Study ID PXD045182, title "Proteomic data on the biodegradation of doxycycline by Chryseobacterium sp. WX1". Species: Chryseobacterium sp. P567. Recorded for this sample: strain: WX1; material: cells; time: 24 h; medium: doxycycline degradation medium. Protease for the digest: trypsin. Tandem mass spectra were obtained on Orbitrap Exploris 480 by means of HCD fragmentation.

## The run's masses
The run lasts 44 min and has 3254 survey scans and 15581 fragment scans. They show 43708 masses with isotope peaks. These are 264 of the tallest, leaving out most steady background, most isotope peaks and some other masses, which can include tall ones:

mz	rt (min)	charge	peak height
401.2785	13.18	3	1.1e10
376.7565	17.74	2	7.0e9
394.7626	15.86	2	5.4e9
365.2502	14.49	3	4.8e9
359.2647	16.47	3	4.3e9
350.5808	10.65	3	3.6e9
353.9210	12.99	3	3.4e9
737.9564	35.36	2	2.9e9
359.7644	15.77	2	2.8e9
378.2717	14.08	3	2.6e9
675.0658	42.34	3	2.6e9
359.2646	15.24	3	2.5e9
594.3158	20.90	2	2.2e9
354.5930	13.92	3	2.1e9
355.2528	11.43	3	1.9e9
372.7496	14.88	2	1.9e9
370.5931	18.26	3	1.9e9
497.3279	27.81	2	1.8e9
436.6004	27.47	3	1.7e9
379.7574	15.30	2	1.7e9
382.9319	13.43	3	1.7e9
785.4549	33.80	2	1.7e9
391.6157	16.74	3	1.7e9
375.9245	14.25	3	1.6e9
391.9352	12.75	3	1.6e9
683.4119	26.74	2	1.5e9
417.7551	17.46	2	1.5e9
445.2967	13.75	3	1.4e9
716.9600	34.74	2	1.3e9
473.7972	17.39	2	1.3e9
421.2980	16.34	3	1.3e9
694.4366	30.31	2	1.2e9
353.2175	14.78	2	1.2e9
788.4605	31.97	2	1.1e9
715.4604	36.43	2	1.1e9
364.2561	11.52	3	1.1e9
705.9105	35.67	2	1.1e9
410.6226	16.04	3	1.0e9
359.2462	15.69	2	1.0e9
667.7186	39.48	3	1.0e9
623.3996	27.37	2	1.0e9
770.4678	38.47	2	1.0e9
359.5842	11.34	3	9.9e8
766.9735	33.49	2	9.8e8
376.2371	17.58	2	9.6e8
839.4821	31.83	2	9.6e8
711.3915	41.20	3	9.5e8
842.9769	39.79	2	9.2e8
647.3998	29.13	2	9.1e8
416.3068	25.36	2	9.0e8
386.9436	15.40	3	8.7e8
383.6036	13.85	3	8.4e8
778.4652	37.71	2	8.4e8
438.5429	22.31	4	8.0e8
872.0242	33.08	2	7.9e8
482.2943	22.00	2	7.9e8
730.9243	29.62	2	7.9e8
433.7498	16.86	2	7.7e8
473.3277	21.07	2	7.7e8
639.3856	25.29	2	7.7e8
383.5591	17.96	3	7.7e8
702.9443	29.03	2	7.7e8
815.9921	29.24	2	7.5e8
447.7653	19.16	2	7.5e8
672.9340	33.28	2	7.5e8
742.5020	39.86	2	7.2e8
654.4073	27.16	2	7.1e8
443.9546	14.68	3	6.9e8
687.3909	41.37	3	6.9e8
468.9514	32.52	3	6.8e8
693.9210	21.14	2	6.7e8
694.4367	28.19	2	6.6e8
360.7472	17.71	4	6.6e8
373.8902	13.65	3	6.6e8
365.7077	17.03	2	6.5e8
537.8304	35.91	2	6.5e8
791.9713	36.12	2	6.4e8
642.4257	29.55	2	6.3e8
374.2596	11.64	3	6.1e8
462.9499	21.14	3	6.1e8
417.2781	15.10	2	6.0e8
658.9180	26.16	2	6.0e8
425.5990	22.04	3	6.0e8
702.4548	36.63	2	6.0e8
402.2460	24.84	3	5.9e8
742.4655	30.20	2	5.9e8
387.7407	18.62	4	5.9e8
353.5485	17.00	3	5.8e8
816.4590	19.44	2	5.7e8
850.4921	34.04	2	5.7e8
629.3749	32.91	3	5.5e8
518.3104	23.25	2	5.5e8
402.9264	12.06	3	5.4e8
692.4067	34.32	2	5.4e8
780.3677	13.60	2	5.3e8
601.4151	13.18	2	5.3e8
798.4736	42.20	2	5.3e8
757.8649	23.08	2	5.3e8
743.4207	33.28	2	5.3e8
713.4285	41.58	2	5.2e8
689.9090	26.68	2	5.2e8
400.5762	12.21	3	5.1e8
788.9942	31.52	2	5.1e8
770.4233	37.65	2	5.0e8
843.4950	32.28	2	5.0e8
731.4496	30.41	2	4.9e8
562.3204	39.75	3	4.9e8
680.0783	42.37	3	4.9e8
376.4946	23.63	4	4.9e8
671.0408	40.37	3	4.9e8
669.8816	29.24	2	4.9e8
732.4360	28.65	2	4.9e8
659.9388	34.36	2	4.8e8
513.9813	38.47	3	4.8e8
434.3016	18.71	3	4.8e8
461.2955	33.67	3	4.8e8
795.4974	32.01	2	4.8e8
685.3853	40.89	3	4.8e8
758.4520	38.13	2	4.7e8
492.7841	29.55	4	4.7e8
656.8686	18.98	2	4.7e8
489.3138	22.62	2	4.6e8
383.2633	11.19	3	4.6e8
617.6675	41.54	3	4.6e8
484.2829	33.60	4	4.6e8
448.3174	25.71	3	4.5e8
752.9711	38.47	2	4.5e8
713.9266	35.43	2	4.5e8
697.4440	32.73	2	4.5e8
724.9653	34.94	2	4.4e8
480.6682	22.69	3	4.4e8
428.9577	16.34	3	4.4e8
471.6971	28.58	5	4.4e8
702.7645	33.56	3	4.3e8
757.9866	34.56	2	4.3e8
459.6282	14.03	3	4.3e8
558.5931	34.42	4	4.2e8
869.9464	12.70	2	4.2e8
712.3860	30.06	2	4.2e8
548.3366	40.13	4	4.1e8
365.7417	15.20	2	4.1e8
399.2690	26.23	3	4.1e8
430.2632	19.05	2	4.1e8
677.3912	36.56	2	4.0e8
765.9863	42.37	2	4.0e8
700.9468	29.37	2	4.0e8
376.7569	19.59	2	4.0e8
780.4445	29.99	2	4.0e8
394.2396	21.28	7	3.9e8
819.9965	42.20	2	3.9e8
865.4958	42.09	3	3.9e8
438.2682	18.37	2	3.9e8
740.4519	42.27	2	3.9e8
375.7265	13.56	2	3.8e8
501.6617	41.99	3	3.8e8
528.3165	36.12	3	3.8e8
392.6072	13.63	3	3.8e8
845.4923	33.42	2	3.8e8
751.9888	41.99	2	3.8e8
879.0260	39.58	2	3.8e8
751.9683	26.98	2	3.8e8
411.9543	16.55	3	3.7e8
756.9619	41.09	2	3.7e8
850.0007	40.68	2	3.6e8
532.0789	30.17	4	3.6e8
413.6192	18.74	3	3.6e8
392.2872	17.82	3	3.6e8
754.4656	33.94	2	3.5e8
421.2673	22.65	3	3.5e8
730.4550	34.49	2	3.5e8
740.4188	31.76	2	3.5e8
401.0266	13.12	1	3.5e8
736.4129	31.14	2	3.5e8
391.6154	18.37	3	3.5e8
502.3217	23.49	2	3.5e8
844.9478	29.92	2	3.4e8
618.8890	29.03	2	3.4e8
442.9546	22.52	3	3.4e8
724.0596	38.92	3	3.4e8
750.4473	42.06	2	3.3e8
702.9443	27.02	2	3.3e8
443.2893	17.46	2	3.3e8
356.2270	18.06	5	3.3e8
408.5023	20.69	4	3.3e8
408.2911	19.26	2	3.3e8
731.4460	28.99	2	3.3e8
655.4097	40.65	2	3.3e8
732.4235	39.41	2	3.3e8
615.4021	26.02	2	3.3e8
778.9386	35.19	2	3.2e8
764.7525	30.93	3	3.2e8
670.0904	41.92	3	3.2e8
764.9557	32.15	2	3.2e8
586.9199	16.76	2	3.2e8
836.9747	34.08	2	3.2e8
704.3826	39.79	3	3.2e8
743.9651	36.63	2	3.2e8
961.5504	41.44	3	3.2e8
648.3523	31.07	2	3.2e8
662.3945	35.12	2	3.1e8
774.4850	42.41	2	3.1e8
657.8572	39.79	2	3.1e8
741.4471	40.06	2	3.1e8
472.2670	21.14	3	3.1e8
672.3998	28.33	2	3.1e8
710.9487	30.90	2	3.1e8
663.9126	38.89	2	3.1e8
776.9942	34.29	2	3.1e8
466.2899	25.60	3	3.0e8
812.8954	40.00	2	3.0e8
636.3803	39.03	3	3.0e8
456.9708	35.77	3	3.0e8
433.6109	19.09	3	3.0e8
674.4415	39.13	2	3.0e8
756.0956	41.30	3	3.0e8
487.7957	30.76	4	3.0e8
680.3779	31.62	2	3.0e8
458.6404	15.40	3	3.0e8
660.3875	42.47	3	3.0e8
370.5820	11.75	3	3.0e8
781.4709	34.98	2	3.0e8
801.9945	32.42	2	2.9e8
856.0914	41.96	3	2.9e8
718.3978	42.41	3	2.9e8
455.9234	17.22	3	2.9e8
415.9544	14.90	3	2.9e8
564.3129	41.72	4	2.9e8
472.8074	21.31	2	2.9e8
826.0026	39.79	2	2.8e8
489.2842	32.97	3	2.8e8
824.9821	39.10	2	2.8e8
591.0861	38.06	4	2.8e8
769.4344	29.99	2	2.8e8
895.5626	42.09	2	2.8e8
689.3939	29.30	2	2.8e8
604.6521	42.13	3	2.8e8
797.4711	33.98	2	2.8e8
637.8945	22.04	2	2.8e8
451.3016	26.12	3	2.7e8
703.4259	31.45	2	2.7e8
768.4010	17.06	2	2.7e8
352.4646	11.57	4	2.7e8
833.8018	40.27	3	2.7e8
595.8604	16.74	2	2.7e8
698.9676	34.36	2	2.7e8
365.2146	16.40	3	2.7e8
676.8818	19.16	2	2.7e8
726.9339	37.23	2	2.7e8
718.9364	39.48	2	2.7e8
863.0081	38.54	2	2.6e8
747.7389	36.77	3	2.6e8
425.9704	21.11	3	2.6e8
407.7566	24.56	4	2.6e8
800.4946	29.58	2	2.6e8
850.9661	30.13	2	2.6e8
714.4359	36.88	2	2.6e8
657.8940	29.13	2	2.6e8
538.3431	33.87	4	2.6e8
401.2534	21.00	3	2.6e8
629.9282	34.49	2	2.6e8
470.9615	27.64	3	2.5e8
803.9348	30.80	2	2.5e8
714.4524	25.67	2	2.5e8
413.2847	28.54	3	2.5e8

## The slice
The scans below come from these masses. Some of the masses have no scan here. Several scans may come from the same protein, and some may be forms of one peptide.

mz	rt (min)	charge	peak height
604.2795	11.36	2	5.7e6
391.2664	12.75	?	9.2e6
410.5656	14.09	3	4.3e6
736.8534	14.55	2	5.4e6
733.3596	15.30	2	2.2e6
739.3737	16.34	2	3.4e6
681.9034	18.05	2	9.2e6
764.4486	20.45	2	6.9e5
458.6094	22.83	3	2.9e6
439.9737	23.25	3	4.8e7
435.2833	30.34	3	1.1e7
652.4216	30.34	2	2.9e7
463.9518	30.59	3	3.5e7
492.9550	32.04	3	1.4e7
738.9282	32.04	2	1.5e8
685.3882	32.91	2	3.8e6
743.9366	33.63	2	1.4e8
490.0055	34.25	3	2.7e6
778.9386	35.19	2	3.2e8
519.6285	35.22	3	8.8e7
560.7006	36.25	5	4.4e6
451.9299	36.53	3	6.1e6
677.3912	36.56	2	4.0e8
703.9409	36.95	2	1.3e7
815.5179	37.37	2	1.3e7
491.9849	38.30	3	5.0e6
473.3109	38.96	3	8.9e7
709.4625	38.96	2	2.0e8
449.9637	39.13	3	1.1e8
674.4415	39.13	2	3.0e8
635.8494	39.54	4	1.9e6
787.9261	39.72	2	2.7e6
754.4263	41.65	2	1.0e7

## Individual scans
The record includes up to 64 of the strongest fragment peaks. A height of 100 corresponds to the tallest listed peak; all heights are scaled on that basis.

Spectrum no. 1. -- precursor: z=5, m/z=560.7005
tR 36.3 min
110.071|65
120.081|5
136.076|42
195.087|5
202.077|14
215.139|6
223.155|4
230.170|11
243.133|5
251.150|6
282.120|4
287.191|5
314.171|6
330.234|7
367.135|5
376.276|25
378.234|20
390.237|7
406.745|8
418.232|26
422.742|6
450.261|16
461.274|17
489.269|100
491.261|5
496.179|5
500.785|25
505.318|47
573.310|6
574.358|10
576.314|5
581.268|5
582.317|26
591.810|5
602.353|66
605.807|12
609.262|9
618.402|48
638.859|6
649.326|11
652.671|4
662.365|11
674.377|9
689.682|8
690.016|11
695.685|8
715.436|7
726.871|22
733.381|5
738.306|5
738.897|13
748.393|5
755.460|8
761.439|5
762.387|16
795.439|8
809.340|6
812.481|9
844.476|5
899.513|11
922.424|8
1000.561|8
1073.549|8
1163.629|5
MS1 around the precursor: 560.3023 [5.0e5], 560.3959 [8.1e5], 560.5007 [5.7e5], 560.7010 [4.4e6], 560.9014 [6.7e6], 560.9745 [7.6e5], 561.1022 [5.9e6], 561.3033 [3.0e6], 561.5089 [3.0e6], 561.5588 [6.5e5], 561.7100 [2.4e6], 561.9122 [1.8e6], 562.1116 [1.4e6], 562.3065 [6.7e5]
Candidate sequences:
- (+229.16)-GMALLEDNHLEAIYTSGHLEK(+229.16) [99%]
Peaks accounted for:
* 110.071 = H immonium
* 136.076 = Y immonium
* 195.087 = int GH
* 215.139 = int LE-CO
* 223.155 = int HL-CO
* 230.170 = intact tag
* 243.133 = int LE
* 251.150 = int HL
* 282.120 = int SGH
* 287.191 = b1
* 314.171 = int LEA
* 367.135 = int DNH
* 376.276 = y1
* 378.234 = y4++
* 390.237 = a2
* 406.745 = y5++
* 418.232 = b2
* 450.261 = y6++
* 461.274 = a3
* 489.269 = b3
* 496.179 = int EDNH
* 500.785 = y7++
* 505.318 = y2
* 573.310 = y8-H2O++
* 574.358 = a4
* 576.314 = y13+++
* 582.317 = y8++
* 602.353 = b4
* 605.807 = b9++
* 618.402 = y3
* 638.859 = y9++
* 652.671 = y15+++
* 674.377 = y10++
* 695.685 = y16+++
* 715.436 = b5
* 726.871 = b11++
* 733.381 = y17+++
* 738.897 = y11++
* 755.460 = y4
* 762.387 = b12++
* 795.439 = y12++
* 812.481 = y5
* 844.476 = b6
* 899.513 = y6
* 1000.561 = y7
* 1073.549 = b8
* 1163.629 = y8

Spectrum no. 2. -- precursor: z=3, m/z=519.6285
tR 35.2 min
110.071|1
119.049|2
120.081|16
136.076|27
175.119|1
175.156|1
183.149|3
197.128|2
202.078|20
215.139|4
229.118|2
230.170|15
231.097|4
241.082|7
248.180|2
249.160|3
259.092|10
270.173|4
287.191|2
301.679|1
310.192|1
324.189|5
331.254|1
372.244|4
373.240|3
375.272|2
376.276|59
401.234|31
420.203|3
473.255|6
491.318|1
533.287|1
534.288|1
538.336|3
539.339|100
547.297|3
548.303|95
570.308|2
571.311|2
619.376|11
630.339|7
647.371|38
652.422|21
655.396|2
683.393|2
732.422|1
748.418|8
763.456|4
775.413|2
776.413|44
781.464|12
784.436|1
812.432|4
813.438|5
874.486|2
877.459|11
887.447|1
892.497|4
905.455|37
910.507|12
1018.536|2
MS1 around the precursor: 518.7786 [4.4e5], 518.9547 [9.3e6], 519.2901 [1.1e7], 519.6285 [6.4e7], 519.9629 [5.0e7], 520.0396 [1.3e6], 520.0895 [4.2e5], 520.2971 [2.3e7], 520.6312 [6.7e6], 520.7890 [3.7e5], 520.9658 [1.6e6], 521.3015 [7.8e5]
Candidate sequences:
- (+229.16)-GNFVEELYK(+229.16) [99%]
Peaks accounted for:
* 120.081 = F immonium
* 136.076 = Y immonium
* 229.118 = int VE
* 230.170 = intact tag
* 231.097 = int EE-CO
* 241.082 = int EE-H2O
* 259.092 = int EE
* 270.173 = y2++
* 287.191 = b1
* 373.240 = a2
* 376.276 = y1
* 401.234 = b2
* 539.339 = y2
* 548.303 = b3
* 570.308 = y7-NH3++
* 619.376 = a4
* 630.339 = b4-NH3
* 647.371 = b4
* 652.422 = y3
* 748.418 = a5
* 763.456 = y4-H2O
* 776.413 = b5
* 781.464 = y4
* 877.459 = a6
* 887.447 = b6-H2O
* 892.497 = y5-H2O
* 905.455 = b6
* 910.507 = y5
* 1018.536 = b7

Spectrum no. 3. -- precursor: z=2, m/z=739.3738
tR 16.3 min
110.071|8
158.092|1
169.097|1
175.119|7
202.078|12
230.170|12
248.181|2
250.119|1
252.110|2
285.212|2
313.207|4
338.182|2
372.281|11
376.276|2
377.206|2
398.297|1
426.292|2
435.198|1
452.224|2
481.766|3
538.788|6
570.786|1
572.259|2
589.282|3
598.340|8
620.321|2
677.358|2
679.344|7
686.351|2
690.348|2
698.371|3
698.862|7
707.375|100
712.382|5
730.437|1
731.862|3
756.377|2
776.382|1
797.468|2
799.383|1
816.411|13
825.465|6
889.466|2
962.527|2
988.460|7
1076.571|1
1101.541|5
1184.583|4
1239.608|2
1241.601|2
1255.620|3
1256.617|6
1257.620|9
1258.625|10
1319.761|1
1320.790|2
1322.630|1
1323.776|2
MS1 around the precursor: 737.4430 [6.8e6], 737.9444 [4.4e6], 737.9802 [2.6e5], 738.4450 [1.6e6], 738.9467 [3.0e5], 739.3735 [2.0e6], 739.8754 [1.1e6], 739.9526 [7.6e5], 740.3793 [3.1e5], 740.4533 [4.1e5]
Candidate sequences:
- (+229.16)-M(+15.99)IGDNIHNYR [99%]
Peaks accounted for:
* 110.071 = H immonium
* 158.092 = y1-NH3
* 175.119 = y1
* 230.170 = intact tag
* 338.182 = y2
* 377.206 = b1
* 426.292 = b2-CH4SO
* 435.198 = y3-NH3
* 452.224 = y3
* 570.786 = b8++
* 572.259 = y4-NH3
* 589.282 = y4
* 598.340 = b4-CH4SO
* 707.375 = parent-CH4SO++
* 712.382 = b5-CH4SO
* 776.382 = b5
* 799.383 = y6-NH3
* 816.411 = y6
* 825.465 = b6-CH4SO
* 889.466 = b6
* 962.527 = b7-CH4SO
* 988.460 = y8
* 1076.571 = b8-CH4SO
* 1101.541 = y9

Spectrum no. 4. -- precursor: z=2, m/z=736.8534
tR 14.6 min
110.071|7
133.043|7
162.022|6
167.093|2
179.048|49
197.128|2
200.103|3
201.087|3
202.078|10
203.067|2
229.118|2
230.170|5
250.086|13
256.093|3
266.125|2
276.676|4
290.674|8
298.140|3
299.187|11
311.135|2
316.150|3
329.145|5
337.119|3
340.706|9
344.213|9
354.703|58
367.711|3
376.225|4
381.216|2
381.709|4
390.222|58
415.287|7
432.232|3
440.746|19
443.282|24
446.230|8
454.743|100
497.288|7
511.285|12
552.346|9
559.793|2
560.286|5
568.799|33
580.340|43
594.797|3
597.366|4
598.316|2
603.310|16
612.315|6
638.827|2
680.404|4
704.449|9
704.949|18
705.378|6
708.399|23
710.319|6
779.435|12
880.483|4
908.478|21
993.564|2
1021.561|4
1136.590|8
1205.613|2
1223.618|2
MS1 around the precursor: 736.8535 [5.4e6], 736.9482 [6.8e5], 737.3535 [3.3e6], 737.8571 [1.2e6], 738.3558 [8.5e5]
Candidate sequences:
- (+229.16)-NVHQAEIDSAC(+57.02) [99%]
Peaks accounted for:
* 110.071 = H immonium
* 133.043 = C(cam) immonium
* 179.048 = y1
* 200.103 = int QA
* 201.087 = int AE
* 203.067 = int DS
* 229.118 = int ID
* 230.170 = intact tag
* 250.086 = y2
* 266.125 = int HQ
* 298.140 = int IDS-H2O
* 311.135 = int QAE-H2O
* 316.150 = int IDS
* 329.145 = int QAE
* 337.119 = y3
* 344.213 = b1
* 381.216 = b5-H2O++
* 381.709 = b5-NH3++
* 390.222 = b5++
* 415.287 = a2
* 443.282 = b2
* 446.230 = b6-NH3++
* 454.743 = b6++
* 511.285 = b7++
* 552.346 = a3
* 559.793 = b8-H2O++
* 560.286 = b8-NH3++
* 568.799 = b8++
* 580.340 = b3
* 603.310 = b9-H2O++
* 612.315 = b9++
* 638.827 = b10-H2O++
* 680.404 = a4
* 708.399 = b4
* 779.435 = b5
* 880.483 = a6
* 908.478 = b6
* 993.564 = a7
* 1021.561 = b7
* 1136.590 = b8
* 1205.613 = b9-H2O
* 1223.618 = b9

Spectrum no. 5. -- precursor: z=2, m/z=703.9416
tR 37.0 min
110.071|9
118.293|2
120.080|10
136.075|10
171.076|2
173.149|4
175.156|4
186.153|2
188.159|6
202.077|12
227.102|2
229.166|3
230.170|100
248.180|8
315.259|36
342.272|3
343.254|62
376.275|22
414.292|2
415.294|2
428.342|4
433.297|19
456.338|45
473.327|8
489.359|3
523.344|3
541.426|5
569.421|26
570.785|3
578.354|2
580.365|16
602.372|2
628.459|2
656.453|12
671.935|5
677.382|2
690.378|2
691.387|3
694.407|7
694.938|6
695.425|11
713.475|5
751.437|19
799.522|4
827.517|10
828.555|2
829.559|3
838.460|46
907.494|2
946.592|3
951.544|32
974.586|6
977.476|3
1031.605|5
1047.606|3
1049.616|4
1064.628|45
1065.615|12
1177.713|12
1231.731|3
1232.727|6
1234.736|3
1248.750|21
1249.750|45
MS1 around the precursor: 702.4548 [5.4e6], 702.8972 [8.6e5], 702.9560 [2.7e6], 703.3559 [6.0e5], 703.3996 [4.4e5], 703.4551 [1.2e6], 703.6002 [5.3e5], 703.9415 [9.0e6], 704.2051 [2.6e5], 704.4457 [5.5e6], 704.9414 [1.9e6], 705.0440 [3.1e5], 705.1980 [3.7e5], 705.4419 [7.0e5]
Candidate sequences:
- (+229.16)-ILLSGNFGK(+229.16) [99%]
Peaks accounted for:
* 120.080 = F immonium
* 230.170 = intact tag
* 315.259 = a1
* 343.254 = b1
* 376.275 = y1
* 428.342 = a2
* 433.297 = y2
* 456.338 = b2
* 541.426 = a3
* 569.421 = b3
* 580.365 = y3
* 628.459 = a4
* 656.453 = b4
* 677.382 = y4-NH3
* 694.407 = y4
* 694.938 = parent-H2O++
* 695.425 = parent-NH3++
* 713.475 = b5
* 799.522 = a6
* 827.517 = b6
* 838.460 = y6
* 946.592 = a7
* 951.544 = y7
* 974.586 = b7
* 1031.605 = b8
* 1047.606 = y8-NH3
* 1064.628 = y8

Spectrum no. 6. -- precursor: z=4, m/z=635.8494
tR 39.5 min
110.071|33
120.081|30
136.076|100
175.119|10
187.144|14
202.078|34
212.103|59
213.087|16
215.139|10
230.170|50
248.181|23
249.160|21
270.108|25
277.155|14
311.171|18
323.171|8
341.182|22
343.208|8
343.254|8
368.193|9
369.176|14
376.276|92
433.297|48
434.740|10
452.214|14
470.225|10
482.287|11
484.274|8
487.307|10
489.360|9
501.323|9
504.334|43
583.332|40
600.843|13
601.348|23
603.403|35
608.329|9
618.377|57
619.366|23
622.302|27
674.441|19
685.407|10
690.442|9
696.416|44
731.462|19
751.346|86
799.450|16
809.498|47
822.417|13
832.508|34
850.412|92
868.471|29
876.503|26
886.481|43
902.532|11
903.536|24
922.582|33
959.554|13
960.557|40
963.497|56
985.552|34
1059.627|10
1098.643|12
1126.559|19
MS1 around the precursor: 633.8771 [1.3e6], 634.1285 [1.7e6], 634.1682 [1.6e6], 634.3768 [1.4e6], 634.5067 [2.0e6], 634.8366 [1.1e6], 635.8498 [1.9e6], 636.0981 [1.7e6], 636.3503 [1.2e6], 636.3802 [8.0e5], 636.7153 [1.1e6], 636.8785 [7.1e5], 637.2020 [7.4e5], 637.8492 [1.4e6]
Candidate sequences:
- (+229.16)-NYDEVIYLTPDGVTLNQK(+229.16) [99%]
Peaks accounted for:
* 136.076 = Y immonium
* 230.170 = intact tag
* 270.108 = int PDG
* 369.176 = int PDGV
* 376.276 = y1
* 470.225 = int PDGVT
* 487.307 = y2-NH3
* 504.334 = y2
* 600.843 = y9++
* 601.348 = y3-NH3
* 618.377 = y3
* 622.302 = b3
* 731.462 = y4
* 751.346 = b4
* 822.417 = a5
* 832.508 = y5
* 850.412 = b5
* 963.497 = b6
* 1126.559 = b7

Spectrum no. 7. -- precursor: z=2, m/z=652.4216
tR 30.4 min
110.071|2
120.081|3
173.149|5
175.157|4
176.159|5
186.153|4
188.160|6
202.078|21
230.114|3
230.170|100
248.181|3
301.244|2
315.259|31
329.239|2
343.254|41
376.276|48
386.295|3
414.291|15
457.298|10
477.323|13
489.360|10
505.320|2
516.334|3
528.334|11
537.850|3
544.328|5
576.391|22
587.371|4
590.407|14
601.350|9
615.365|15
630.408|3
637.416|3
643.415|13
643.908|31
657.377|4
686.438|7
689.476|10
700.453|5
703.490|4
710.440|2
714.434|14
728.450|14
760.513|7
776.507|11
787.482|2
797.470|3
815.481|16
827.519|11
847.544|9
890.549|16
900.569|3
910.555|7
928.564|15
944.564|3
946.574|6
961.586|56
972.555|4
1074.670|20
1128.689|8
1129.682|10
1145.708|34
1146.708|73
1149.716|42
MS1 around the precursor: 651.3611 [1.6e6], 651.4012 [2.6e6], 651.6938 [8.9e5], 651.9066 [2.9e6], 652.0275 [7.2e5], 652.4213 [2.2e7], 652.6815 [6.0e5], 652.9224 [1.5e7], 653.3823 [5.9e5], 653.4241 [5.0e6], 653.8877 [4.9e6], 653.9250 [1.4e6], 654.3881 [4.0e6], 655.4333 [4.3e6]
Candidate sequences:
- (+229.16)-IANSLSIK(+229.16) [99%]
Peaks accounted for:
* 230.170 = intact tag
* 315.259 = a1
* 343.254 = b1
* 376.276 = y1
* 386.295 = a2
* 414.291 = b2
* 489.360 = y2
* 528.334 = b3
* 576.391 = y3
* 587.371 = a4
* 615.365 = b4
* 643.415 = parent-H2O++
* 643.908 = parent-NH3++
* 689.476 = y4
* 700.453 = a5
* 710.440 = b5-H2O
* 728.450 = b5
* 776.507 = y5
* 787.482 = a6
* 797.470 = b6-H2O
* 815.481 = b6
* 890.549 = y6
* 900.569 = a7
* 910.555 = b7-H2O
* 928.564 = b7
* 944.564 = y7-NH3
* 961.586 = y7

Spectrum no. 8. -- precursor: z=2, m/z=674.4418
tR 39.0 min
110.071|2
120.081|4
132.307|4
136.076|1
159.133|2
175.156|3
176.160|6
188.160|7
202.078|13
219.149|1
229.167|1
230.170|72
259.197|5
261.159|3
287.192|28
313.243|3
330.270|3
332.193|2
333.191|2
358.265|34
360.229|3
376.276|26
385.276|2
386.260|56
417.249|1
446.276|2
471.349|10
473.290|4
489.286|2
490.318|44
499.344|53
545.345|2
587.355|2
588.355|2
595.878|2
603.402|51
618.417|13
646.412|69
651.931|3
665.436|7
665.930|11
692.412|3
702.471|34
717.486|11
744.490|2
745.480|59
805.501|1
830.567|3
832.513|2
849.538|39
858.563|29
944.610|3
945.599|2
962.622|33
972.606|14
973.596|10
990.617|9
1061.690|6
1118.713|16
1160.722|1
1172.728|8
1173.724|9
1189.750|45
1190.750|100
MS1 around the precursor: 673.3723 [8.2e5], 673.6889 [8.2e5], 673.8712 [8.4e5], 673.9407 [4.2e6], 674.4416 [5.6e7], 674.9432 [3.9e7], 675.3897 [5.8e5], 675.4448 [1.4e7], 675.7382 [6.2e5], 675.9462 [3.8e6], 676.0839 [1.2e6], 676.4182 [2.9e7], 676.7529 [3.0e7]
Candidate sequences:
- (+229.16)-GVLFVINK(+229.16) [99%]
Peaks accounted for:
* 120.081 = F immonium
* 230.170 = intact tag
* 259.197 = a1
* 261.159 = int LF
* 287.192 = b1
* 358.265 = a2
* 360.229 = int VLF
* 376.276 = y1
* 386.260 = b2
* 471.349 = a3
* 473.290 = y2-NH3
* 490.318 = y2
* 499.344 = b3
* 603.402 = y3
* 618.417 = a4
* 646.412 = b4
* 665.436 = parent-H2O++
* 665.930 = parent-NH3++
* 702.471 = y4
* 717.486 = a5
* 745.480 = b5
* 830.567 = a6
* 832.513 = y5-NH3
* 849.538 = y5
* 858.563 = b6
* 944.610 = a7
* 945.599 = y6-NH3
* 962.622 = y6
* 972.606 = b7
* 1061.690 = y7

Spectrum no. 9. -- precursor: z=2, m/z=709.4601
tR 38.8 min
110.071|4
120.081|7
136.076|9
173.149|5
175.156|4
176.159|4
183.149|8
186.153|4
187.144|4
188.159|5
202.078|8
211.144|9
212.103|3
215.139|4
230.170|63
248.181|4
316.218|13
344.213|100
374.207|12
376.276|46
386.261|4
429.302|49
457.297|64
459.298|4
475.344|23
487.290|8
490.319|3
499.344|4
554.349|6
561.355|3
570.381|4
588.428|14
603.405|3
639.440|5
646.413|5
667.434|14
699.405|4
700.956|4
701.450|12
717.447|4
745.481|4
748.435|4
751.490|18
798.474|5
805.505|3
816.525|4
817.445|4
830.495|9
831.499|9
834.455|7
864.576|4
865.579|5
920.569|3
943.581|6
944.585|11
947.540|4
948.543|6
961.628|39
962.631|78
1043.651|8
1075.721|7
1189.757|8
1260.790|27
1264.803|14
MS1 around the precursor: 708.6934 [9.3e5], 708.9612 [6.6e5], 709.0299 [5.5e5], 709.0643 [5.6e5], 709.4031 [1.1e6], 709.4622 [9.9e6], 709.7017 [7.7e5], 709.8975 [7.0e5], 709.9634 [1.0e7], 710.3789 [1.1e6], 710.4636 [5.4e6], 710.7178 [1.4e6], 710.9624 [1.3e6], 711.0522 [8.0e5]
Candidate sequences:
- (+229.16)-NIPIYLVK(+229.16) [99%]
Peaks accounted for:
* 136.076 = Y immonium
* 183.149 = int IP-CO
* 211.144 = int IP
* 230.170 = intact tag
* 316.218 = a1
* 344.213 = b1
* 374.207 = int PIY
* 376.276 = y1
* 429.302 = a2
* 457.297 = b2
* 475.344 = y2
* 487.290 = int IPIY
* 554.349 = b3
* 588.428 = y3
* 639.440 = a4
* 667.434 = b4
* 700.956 = parent-NH3++
* 751.490 = y4
* 830.495 = b5
* 831.499 = b5 M+1
* 864.576 = y5
* 865.579 = y5 M+1
* 943.581 = b6
* 961.628 = y6

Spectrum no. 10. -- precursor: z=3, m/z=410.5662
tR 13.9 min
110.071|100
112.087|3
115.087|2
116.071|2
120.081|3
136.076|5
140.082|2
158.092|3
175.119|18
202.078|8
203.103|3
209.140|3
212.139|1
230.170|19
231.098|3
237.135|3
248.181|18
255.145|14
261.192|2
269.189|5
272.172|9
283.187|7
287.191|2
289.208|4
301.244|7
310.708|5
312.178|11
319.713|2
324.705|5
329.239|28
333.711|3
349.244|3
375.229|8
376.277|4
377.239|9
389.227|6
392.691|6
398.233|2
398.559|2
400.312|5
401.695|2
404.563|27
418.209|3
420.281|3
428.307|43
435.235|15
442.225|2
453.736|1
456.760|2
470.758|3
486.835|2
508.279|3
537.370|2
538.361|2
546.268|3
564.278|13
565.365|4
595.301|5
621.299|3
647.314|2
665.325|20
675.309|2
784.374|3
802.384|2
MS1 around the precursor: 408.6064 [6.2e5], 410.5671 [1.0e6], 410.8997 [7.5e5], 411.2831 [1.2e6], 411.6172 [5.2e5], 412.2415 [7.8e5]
Candidate sequences:
- (+229.16)-VVHTEYPR [99%]
Peaks accounted for:
* 110.071 = H immonium
* 112.087 = R-NH3 immonium
* 136.076 = Y immonium
* 158.092 = y1-NH3
* 175.119 = y1
* 203.103 = int TE-CO
* 209.140 = int VH-CO
* 230.170 = intact tag
* 231.098 = int TE
* 237.135 = int VH
* 255.145 = y2-NH3
* 272.172 = y2
* 283.187 = b3++
* 301.244 = a1
* 324.705 = b4-H2O++
* 329.239 = b1
* 333.711 = b4++
* 389.227 = b5-H2O++
* 392.691 = y6-H2O++
* 398.233 = b5++
* 400.312 = a2
* 401.695 = y6++
* 404.563 = parent-H2O+++
* 418.209 = y3-NH3
* 428.307 = b2
* 435.235 = y3
* 442.225 = y7-H2O++
* 470.758 = b6-H2O++
* 537.370 = a3
* 546.268 = y4-H2O
* 564.278 = y4
* 565.365 = b3
* 647.314 = y5-H2O
* 665.325 = y5
* 784.374 = y6-H2O
* 802.384 = y6

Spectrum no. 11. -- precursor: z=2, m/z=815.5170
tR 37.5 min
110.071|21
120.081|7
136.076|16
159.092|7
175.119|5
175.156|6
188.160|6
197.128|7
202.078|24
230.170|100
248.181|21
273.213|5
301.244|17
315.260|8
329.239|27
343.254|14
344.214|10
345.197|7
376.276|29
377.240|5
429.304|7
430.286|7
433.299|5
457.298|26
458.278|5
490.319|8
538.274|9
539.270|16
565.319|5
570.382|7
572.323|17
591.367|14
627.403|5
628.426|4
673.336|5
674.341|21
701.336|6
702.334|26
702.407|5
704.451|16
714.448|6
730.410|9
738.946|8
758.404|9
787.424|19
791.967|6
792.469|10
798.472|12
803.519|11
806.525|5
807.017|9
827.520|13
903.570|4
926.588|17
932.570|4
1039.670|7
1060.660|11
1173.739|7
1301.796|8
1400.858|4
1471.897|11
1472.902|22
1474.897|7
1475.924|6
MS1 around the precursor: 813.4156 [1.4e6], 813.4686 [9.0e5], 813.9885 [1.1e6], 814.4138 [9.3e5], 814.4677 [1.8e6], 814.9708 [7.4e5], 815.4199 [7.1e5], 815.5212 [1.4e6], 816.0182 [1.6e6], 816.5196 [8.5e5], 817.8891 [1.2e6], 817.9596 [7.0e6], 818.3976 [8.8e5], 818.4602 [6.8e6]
Candidate sequences:
- (+229.16)-VQLGSLVITNK(+229.16) [99%]
Peaks accounted for:
* 230.170 = intact tag
* 301.244 = a1
* 329.239 = b1
* 376.276 = y1
* 429.304 = a2
* 457.298 = b2
* 490.319 = y2
* 570.382 = b3
* 591.367 = y3
* 627.403 = b4
* 704.451 = y4
* 803.519 = y5
* 827.520 = b6
* 926.588 = b7
* 1039.670 = b8
* 1060.660 = y8
* 1173.739 = y9
* 1301.796 = y10

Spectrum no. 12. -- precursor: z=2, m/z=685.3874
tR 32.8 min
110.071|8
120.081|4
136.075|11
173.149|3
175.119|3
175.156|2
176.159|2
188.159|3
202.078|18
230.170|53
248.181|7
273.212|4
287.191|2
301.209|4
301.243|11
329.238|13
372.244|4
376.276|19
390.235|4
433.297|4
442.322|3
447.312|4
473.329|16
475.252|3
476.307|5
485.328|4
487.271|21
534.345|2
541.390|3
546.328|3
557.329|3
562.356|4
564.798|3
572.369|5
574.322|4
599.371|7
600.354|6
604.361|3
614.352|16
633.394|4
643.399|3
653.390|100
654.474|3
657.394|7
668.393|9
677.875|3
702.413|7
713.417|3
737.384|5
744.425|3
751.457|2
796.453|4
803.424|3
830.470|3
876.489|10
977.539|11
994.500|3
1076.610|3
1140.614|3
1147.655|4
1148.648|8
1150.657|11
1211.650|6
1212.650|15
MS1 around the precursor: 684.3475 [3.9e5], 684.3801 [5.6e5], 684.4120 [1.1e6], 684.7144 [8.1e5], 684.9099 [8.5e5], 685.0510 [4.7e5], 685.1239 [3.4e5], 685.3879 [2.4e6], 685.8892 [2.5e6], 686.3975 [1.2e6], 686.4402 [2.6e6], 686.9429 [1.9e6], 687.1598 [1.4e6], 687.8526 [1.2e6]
Candidate sequences:
- (+229.16)-VFQGM(+15.99)WK(+229.16) [90%]
Peaks accounted for:
* 120.081 = F immonium
* 230.170 = intact tag
* 301.243 = a1
* 329.238 = b1
* 376.276 = y1
* 476.307 = b2
* 562.356 = y2
* 604.361 = b3
* 653.390 = parent-CH4SO++
* 702.413 = y4-CH4SO
* 744.425 = b5-CH4SO
* 830.470 = y5-CH4SO
* 977.539 = y6-CH4SO
* 994.500 = b6

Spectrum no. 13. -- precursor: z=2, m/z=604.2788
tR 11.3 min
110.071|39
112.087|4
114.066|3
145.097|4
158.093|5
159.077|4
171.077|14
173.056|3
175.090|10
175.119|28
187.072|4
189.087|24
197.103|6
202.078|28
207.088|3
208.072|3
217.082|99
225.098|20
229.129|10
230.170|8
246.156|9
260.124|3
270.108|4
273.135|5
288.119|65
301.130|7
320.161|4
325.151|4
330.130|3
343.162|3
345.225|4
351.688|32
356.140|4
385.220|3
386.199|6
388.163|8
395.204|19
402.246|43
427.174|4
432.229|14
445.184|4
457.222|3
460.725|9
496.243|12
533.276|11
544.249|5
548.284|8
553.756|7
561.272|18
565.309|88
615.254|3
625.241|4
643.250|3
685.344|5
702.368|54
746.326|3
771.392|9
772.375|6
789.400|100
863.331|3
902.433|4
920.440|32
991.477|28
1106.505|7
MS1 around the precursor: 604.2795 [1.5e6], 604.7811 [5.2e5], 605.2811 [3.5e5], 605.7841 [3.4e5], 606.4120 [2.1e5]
Candidate sequences:
- TDAMSHYGVAR [99%]
Peaks accounted for:
* 110.071 = H immonium
* 112.087 = R-NH3 immonium
* 158.093 = y1-NH3
* 159.077 = int DA-CO
* 175.119 = y1
* 187.072 = int DA
* 189.087 = a2
* 197.103 = int SH-CO
* 207.088 = int SH-H2O
* 217.082 = b2
* 225.098 = int SH
* 229.129 = y2-NH3
* 246.156 = y2
* 260.124 = a3
* 270.108 = b3-H2O
* 273.135 = int HY-CO
* 288.119 = b3
* 301.130 = int HY
* 320.161 = int YGV
* 345.225 = y3
* 351.688 = y6++
* 356.140 = int MSH
* 385.220 = y4-NH3
* 386.199 = y7-H2O++
* 388.163 = int SHY
* 395.204 = y7++
* 402.246 = y4
* 427.174 = int AMSH
* 445.184 = int SHYG
* 457.222 = int HYGV
* 460.725 = y8++
* 496.243 = y9++
* 548.284 = y5-NH3
* 553.756 = y10++
* 565.309 = y5
* 615.254 = a6
* 625.241 = b6-H2O
* 643.250 = b6
* 685.344 = y6-NH3
* 702.368 = y6
* 771.392 = y7-H2O
* 772.375 = y7-NH3
* 789.400 = y7
* 863.331 = b8
* 902.433 = y8-H2O
* 920.440 = y8
* 991.477 = y9
* 1106.505 = y10

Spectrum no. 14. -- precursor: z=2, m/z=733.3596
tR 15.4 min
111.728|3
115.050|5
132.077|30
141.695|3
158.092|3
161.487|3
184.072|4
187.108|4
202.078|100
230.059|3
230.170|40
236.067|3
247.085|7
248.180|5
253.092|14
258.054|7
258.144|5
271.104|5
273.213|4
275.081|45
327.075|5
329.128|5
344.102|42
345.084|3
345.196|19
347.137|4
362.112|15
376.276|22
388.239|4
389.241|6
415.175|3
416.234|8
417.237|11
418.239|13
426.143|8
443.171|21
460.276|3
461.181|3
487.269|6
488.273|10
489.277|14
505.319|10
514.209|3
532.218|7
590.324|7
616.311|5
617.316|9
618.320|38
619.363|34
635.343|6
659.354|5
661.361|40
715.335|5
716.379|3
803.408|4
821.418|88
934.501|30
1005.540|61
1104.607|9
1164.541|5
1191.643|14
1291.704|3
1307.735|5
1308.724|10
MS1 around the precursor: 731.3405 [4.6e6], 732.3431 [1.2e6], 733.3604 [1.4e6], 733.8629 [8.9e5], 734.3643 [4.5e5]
Candidate sequences:
- NC(+57.02)SVAISDNEK(+229.16) [99%]
Peaks accounted for:
* 187.108 = int SV
* 230.170 = intact tag
* 247.085 = a2
* 258.054 = b2-NH3
* 258.144 = int SVA
* 275.081 = b2
* 329.128 = int C(+57.02)SV-H2O
* 344.102 = b3-H2O
* 345.084 = b3-NH3
* 347.137 = int C(+57.02)SV
* 362.112 = b3
* 376.276 = y1
* 443.171 = b4-H2O
* 461.181 = b4
* 505.319 = y2
* 514.209 = b5-H2O
* 532.218 = b5
* 619.363 = y3
* 716.379 = y4-H2O
* 803.408 = y5-H2O
* 821.418 = y5
* 934.501 = y6
* 1005.540 = y7
* 1104.607 = y8
* 1191.643 = y9

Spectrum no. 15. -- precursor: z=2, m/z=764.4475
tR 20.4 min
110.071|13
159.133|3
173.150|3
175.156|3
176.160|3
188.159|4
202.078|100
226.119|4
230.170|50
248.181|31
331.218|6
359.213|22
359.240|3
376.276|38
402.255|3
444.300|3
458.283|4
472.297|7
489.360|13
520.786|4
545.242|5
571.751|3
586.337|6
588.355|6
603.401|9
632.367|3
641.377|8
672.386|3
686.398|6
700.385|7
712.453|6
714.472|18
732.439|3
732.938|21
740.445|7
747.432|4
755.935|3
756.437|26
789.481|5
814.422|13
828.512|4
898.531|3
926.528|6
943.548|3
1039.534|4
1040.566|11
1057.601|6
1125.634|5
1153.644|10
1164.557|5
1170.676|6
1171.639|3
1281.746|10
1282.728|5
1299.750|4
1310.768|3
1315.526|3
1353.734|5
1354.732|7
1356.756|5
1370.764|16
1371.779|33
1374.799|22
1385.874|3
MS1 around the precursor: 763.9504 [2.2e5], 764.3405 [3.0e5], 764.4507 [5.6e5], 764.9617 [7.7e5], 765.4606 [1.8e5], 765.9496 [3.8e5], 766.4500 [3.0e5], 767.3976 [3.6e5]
Candidate sequences:
- (+229.16)-EINNNPQIK(+229.16) [99%]
Peaks accounted for:
* 230.170 = intact tag
* 331.218 = a1
* 359.213 = b1
* 376.276 = y1
* 444.300 = a2
* 472.297 = b2
* 489.360 = y2
* 586.337 = b3
* 672.386 = a4
* 700.385 = b4
* 714.472 = y4
* 755.935 = parent-NH3++
* 814.422 = b5
* 828.512 = y5
* 1039.534 = b7

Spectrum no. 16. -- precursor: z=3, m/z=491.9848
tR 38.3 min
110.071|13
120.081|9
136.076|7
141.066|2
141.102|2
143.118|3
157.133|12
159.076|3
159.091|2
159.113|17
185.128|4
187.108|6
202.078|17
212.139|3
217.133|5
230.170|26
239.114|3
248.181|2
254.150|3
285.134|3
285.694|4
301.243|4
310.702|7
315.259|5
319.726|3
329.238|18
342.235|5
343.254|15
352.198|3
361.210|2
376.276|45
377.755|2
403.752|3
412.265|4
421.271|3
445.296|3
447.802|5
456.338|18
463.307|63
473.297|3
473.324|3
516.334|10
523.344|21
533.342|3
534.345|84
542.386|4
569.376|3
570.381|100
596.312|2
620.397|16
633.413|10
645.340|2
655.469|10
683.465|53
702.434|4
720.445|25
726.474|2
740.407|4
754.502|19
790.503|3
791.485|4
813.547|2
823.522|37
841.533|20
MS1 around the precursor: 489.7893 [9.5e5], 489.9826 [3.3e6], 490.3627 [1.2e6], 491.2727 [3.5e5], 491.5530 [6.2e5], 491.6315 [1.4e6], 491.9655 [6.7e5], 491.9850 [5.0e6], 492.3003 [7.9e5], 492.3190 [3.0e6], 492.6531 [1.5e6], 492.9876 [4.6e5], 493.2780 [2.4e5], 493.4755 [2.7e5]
Candidate sequences:
- (+229.16)-ILNLASVASK(+229.16) [99%]
Peaks accounted for:
* 141.066 = int AS-H2O
* 157.133 = int LA-CO
* 159.076 = int AS
* 159.113 = int SV-CO
* 185.128 = int LA
* 187.108 = int SV
* 230.170 = intact tag
* 315.259 = a1
* 343.254 = b1
* 376.276 = y1
* 445.296 = y2-H2O
* 456.338 = b2
* 463.307 = y2
* 516.334 = y3-H2O
* 534.345 = y3
* 542.386 = a3
* 570.381 = b3
* 633.413 = y4
* 655.469 = a4
* 683.465 = b4
* 702.434 = y5-H2O
* 720.445 = y5
* 754.502 = b5
* 791.485 = y6
* 823.522 = b6-H2O
* 841.533 = b6

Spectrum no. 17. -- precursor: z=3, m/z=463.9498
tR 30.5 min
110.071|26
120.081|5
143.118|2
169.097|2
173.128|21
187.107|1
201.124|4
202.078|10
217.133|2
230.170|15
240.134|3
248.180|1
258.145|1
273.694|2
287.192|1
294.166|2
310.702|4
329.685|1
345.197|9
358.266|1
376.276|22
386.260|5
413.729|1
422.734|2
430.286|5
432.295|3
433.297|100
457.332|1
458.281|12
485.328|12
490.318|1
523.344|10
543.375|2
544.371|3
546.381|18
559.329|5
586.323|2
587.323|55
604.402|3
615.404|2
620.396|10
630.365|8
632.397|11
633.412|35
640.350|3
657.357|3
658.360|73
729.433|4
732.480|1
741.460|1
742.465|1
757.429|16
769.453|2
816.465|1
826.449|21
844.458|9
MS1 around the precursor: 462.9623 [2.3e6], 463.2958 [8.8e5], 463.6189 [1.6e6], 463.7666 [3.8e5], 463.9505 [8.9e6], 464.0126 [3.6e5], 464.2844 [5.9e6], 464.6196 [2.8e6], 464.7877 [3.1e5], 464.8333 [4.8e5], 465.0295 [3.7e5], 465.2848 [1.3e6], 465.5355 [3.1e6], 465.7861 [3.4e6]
Candidate sequences:
- (+229.16)-DIEAVSLGK(+229.16) [99%]
Peaks accounted for:
* 169.097 = int VS-H2O
* 173.128 = int SL-CO
* 187.107 = int VS
* 201.124 = int SL
* 230.170 = intact tag
* 240.134 = int AVS-H2O
* 258.145 = int AVS
* 273.694 = y3++
* 345.197 = b1
* 358.266 = y1-H2O
* 376.276 = y1
* 430.286 = a2
* 433.297 = y2
* 458.281 = b2
* 546.381 = y3
* 559.329 = a3
* 587.323 = b3
* 615.404 = y4-H2O
* 630.365 = a4
* 633.412 = y4
* 640.350 = b4-H2O
* 658.360 = b4
* 729.433 = a5
* 732.480 = y5
* 757.429 = b5
* 816.465 = a6
* 826.449 = b6-H2O
* 844.458 = b6

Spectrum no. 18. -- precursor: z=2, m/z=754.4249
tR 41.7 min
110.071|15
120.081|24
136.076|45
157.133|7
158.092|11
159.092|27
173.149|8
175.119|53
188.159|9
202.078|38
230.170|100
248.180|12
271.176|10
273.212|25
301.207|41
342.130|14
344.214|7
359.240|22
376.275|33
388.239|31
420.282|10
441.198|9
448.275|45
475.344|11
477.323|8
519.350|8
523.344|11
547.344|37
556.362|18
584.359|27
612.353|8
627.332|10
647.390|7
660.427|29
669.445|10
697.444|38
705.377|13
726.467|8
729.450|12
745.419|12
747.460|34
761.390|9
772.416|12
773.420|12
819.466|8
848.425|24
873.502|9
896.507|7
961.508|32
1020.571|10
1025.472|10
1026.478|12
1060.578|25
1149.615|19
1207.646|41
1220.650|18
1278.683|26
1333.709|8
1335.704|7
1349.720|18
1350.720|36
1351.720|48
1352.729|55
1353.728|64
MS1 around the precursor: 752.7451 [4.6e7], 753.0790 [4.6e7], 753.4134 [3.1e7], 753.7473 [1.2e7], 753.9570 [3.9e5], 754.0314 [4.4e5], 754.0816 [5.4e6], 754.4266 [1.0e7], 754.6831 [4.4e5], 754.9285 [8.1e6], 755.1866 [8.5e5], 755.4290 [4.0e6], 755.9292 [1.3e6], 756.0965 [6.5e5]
Candidate sequences:
- (+229.16)-AFVLSWSEAIR [99%]
Peaks accounted for:
* 120.081 = F immonium
* 158.092 = y1-NH3
* 159.092 = W immonium
* 175.119 = y1
* 230.170 = intact tag
* 271.176 = y2-NH3
* 273.212 = a1
* 301.207 = b1
* 359.240 = y3
* 420.282 = a2
* 448.275 = b2
* 519.350 = a3
* 547.344 = b3
* 660.427 = b4
* 729.450 = b5-H2O
* 745.419 = parent-H2O++
* 747.460 = b5
* 761.390 = y6
* 848.425 = y7
* 961.508 = y8
* 1020.571 = b7
* 1060.578 = y9
* 1149.615 = b8
* 1207.646 = y10
* 1220.650 = b9

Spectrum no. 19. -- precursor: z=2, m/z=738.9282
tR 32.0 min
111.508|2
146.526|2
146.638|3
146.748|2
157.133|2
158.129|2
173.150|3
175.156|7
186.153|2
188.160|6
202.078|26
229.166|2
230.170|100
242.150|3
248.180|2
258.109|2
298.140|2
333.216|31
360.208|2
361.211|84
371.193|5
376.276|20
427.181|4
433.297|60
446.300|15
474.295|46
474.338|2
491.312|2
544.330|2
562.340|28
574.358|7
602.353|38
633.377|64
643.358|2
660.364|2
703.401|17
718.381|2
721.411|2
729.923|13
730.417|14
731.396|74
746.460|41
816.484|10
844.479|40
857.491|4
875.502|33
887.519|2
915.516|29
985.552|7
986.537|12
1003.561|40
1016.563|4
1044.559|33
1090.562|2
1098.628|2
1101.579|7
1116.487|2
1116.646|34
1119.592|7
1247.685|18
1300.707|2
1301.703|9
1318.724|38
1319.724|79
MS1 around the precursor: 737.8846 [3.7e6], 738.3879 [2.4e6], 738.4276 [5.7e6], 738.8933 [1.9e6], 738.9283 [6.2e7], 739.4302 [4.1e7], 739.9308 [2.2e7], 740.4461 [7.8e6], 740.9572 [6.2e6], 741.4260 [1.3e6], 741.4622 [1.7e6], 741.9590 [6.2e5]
Candidate sequences:
- (+229.16)-MIQEIAEGK(+229.16) [99%]
Peaks accounted for:
* 230.170 = intact tag
* 242.150 = int IQ
* 258.109 = int QE
* 333.216 = a1
* 361.211 = b1
* 371.193 = int IQE
* 376.276 = y1
* 433.297 = y2
* 446.300 = a2
* 474.295 = b2
* 544.330 = y3-H2O
* 562.340 = y3
* 574.358 = a3
* 602.353 = b3
* 633.377 = y4
* 703.401 = a4
* 729.923 = parent-H2O++
* 730.417 = parent-NH3++
* 731.396 = b4
* 746.460 = y5
* 816.484 = a5
* 844.479 = b5
* 857.491 = y6-H2O
* 875.502 = y6
* 887.519 = a6
* 915.516 = b6
* 985.552 = y7-H2O
* 986.537 = y7-NH3
* 1003.561 = y7
* 1016.563 = a7
* 1044.559 = b7
* 1098.628 = y8-H2O
* 1101.579 = b8
* 1116.646 = y8

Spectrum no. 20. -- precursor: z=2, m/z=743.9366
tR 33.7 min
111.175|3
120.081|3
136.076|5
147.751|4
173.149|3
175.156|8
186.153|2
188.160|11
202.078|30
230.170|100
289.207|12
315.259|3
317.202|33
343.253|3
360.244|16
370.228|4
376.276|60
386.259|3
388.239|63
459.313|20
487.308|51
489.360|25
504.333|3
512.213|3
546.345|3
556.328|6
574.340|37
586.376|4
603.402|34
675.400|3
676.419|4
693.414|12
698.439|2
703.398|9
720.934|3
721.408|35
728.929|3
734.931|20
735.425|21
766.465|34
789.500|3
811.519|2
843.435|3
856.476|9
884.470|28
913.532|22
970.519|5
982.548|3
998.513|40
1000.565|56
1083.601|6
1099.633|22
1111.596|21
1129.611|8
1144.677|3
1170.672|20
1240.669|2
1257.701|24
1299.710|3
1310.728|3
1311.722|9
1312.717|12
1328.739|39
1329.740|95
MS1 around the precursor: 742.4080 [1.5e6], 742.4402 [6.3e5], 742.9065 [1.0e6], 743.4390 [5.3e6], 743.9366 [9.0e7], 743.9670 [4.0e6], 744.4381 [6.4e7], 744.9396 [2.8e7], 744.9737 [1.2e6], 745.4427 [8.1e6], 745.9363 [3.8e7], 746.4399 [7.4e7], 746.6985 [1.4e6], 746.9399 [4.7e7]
Candidate sequences:
- (+229.16)-SAVSFYNLK(+229.16) [99%]
Peaks accounted for:
* 120.081 = F immonium
* 136.076 = Y immonium
* 230.170 = intact tag
* 289.207 = a1
* 317.202 = b1
* 360.244 = a2
* 370.228 = b2-H2O
* 376.276 = y1
* 388.239 = b2
* 459.313 = a3
* 487.308 = b3
* 489.360 = y2
* 512.213 = int SFYN
* 546.345 = a4
* 556.328 = b4-H2O
* 574.340 = b4
* 586.376 = y3-NH3
* 603.402 = y3
* 693.414 = a5
* 703.398 = b5-H2O
* 721.408 = b5
* 734.931 = parent-H2O++
* 735.425 = parent-NH3++
* 766.465 = y4
* 856.476 = a6
* 884.470 = b6
* 913.532 = y5
* 970.519 = a7
* 982.548 = y6-H2O
* 998.513 = b7
* 1000.565 = y6
* 1083.601 = a8
* 1099.633 = y7
* 1111.596 = b8
* 1170.672 = y8

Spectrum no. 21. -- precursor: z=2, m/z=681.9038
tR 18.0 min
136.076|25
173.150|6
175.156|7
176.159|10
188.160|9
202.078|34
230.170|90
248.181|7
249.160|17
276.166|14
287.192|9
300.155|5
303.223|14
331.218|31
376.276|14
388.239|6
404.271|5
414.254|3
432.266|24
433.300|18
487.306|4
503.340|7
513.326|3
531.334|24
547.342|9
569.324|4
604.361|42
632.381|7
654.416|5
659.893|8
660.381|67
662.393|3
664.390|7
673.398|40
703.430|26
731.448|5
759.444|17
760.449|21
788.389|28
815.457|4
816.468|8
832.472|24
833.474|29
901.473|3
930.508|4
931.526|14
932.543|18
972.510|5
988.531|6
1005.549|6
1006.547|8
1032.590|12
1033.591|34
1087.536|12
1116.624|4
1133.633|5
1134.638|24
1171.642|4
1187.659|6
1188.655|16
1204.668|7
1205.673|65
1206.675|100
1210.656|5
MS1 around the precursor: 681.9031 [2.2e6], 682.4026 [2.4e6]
Candidate sequences:
- (+229.16)-TTVEVGNGK(+229.16) [99%]
Peaks accounted for:
* 230.170 = intact tag
* 303.223 = a1
* 331.218 = b1
* 376.276 = y1
* 404.271 = a2
* 414.254 = b2-H2O
* 432.266 = b2
* 433.300 = y2
* 503.340 = a3
* 513.326 = b3-H2O
* 531.334 = b3
* 547.342 = y3
* 604.361 = y4
* 632.381 = a4
* 660.381 = b4
* 703.430 = y5
* 731.448 = a5
* 759.444 = b5
* 816.468 = b6
* 832.472 = y6
* 930.508 = b7
* 1032.590 = y8

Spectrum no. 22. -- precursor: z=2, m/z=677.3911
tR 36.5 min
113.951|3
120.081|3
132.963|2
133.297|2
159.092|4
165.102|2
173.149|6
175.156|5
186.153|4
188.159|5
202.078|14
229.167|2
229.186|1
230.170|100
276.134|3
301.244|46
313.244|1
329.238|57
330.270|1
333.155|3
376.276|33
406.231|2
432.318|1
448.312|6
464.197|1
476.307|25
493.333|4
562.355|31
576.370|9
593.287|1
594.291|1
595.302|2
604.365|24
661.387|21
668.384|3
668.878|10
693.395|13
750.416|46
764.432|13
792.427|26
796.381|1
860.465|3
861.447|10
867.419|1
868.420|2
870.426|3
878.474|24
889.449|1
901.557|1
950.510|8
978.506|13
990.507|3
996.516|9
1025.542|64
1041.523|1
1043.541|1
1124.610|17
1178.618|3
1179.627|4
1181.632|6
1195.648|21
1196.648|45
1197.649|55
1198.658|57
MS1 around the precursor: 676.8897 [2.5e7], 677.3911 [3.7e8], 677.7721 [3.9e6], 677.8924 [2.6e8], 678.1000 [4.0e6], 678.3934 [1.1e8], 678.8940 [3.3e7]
Relative to scan 12, the neutral mass is about 15.99 Da lighter. The peaks in common include that scan's b1, b2, b3, y1 and y2. Shifted by that mass: scan 12's b6 to 978.506.
Candidate sequences:
- (+229.16)-VFQGMWK(+229.16) [99%]
Peaks accounted for:
* 120.081 = F immonium
* 159.092 = W immonium
* 230.170 = intact tag
* 276.134 = int FQ
* 301.244 = a1
* 329.238 = b1
* 333.155 = int FQG
* 376.276 = y1
* 448.312 = a2
* 464.197 = int FQGM
* 476.307 = b2
* 562.355 = y2
* 576.370 = a3
* 604.365 = b3
* 661.387 = b4
* 668.384 = parent-H2O++
* 668.878 = parent-NH3++
* 693.395 = y3
* 750.416 = y4
* 764.432 = a5
* 792.427 = b5
* 861.447 = y5-NH3
* 878.474 = y5
* 950.510 = a6
* 978.506 = b6
* 1025.542 = y6

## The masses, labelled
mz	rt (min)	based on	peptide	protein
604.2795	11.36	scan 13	TDAMSHYGVAR	pheT
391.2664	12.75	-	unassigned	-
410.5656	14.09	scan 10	(+229.16)-VVHTEYPR	Uncharacterized protein (A0A0N0IXZ2)
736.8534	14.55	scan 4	(+229.16)-NVHQAEIDSAC(+57.02)	pruA
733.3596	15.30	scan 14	NC(+57.02)SVAISDNEK(+229.16)	tsaB
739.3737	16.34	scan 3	(+229.16)-M(+15.99)IGDNIHNYR	pruA
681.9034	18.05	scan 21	(+229.16)-TTVEVGNGK(+229.16)	a variant or close relative of pheT
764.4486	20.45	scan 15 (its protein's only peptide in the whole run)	(+229.16)-EINNNPQIK(+229.16)	RagB/SusD family nutrient uptake outer membrane protein (A0AAD0YV40) (rests on one peptide)
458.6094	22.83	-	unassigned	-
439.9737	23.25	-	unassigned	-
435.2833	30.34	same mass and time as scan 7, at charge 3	(+229.16)-IANSLSIK(+229.16)	trmD
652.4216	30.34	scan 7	(+229.16)-IANSLSIK(+229.16)	trmD
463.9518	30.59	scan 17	(+229.16)-DIEAVSLGK(+229.16)	tsaB
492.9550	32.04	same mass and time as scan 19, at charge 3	(+229.16)-MIQEIAEGK(+229.16)	pheT
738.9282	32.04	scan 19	(+229.16)-MIQEIAEGK(+229.16)	pheT
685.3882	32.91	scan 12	(+229.16)-VFQGM(+15.99)WK(+229.16)	pruA
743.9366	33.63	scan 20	(+229.16)-SAVSFYNLK(+229.16)	pheT
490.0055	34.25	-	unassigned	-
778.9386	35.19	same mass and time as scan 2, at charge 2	(+229.16)-GNFVEELYK(+229.16)	Glucokinase (A0A411DQJ4)
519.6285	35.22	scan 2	(+229.16)-GNFVEELYK(+229.16)	Glucokinase (A0A411DQJ4)
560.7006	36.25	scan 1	(+229.16)-GMALLEDNHLEAIYTSGHLEK(+229.16)	Glucokinase (A0A411DQJ4)
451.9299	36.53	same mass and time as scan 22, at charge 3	(+229.16)-VFQGMWK(+229.16)	pruA
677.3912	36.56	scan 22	(+229.16)-VFQGMWK(+229.16)	pruA
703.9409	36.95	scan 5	(+229.16)-ILLSGNFGK(+229.16)	trmD
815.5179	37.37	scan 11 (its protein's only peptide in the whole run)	(+229.16)-VQLGSLVITNK(+229.16)	Transcription elongation factor (A0A0N0ZTM7) (rests on one peptide)
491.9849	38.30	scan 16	(+229.16)-ILNLASVASK(+229.16)	SDR family oxidoreductase (A0A411DMP5)
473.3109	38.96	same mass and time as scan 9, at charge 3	(+229.16)-NIPIYLVK(+229.16)	Glucokinase (A0A411DQJ4)
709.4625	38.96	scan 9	(+229.16)-NIPIYLVK(+229.16)	Glucokinase (A0A411DQJ4)
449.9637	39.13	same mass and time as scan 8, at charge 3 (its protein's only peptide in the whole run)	(+229.16)-GVLFVINK(+229.16)	rpmJ (rests on one peptide)
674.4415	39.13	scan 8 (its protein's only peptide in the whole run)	(+229.16)-GVLFVINK(+229.16)	rpmJ (rests on one peptide)
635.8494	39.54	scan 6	(+229.16)-NYDEVIYLTPDGVTLNQK(+229.16)	trmD
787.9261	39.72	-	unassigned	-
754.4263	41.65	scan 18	(+229.16)-AFVLSWSEAIR	SDR family oxidoreductase (A0A411DMP5)

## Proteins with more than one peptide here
- Scans 1, 2 and 9: 3 peptides of Glucokinase (EU348_16205, A0A411DQJ4, Chryseobacterium indologenes). These scans cover residues 129-149, 243-251 and 324-331 of its 349 residues.
- Scans 3, 4, 12 and 22: 3 peptides of L-glutamate gamma-semialdehyde dehydrogenase (pruA, A0A1Z3W2Z1, Chryseobacterium indologenes). These scans cover residues 133-143 and 269-285 of its 541 residues.
- Scans 5, 6 and 7: 3 peptides of tRNA (guanine-N(1)-)-methyltransferase (trmD, A0A411DKG8, Chryseobacterium indologenes). These scans cover residues 79-104 and 194-202 of its 223 residues.
- Scans 13, 19, 20 and 21: 4 peptides of Phenylalanine--tRNA ligase beta subunit (pheT, A0A411DMG8, Chryseobacterium indologenes) or of its close relatives.
- Scans 14 and 17: 2 peptides of tRNA (Adenosine(37)-N6)-threonylcarbamoyltransferase complex dimerization subunit type 1 TsaB (tsaB, A0A411DS37, Chryseobacterium indologenes). These scans cover residues 12-22 and 57-65 of its 226 residues.
- Scans 16 and 18: 2 peptides of SDR family oxidoreductase (EU348_10745, A0A411DMP5, Chryseobacterium indologenes). These scans cover residues 136-145 and 159-169 of its 265 residues.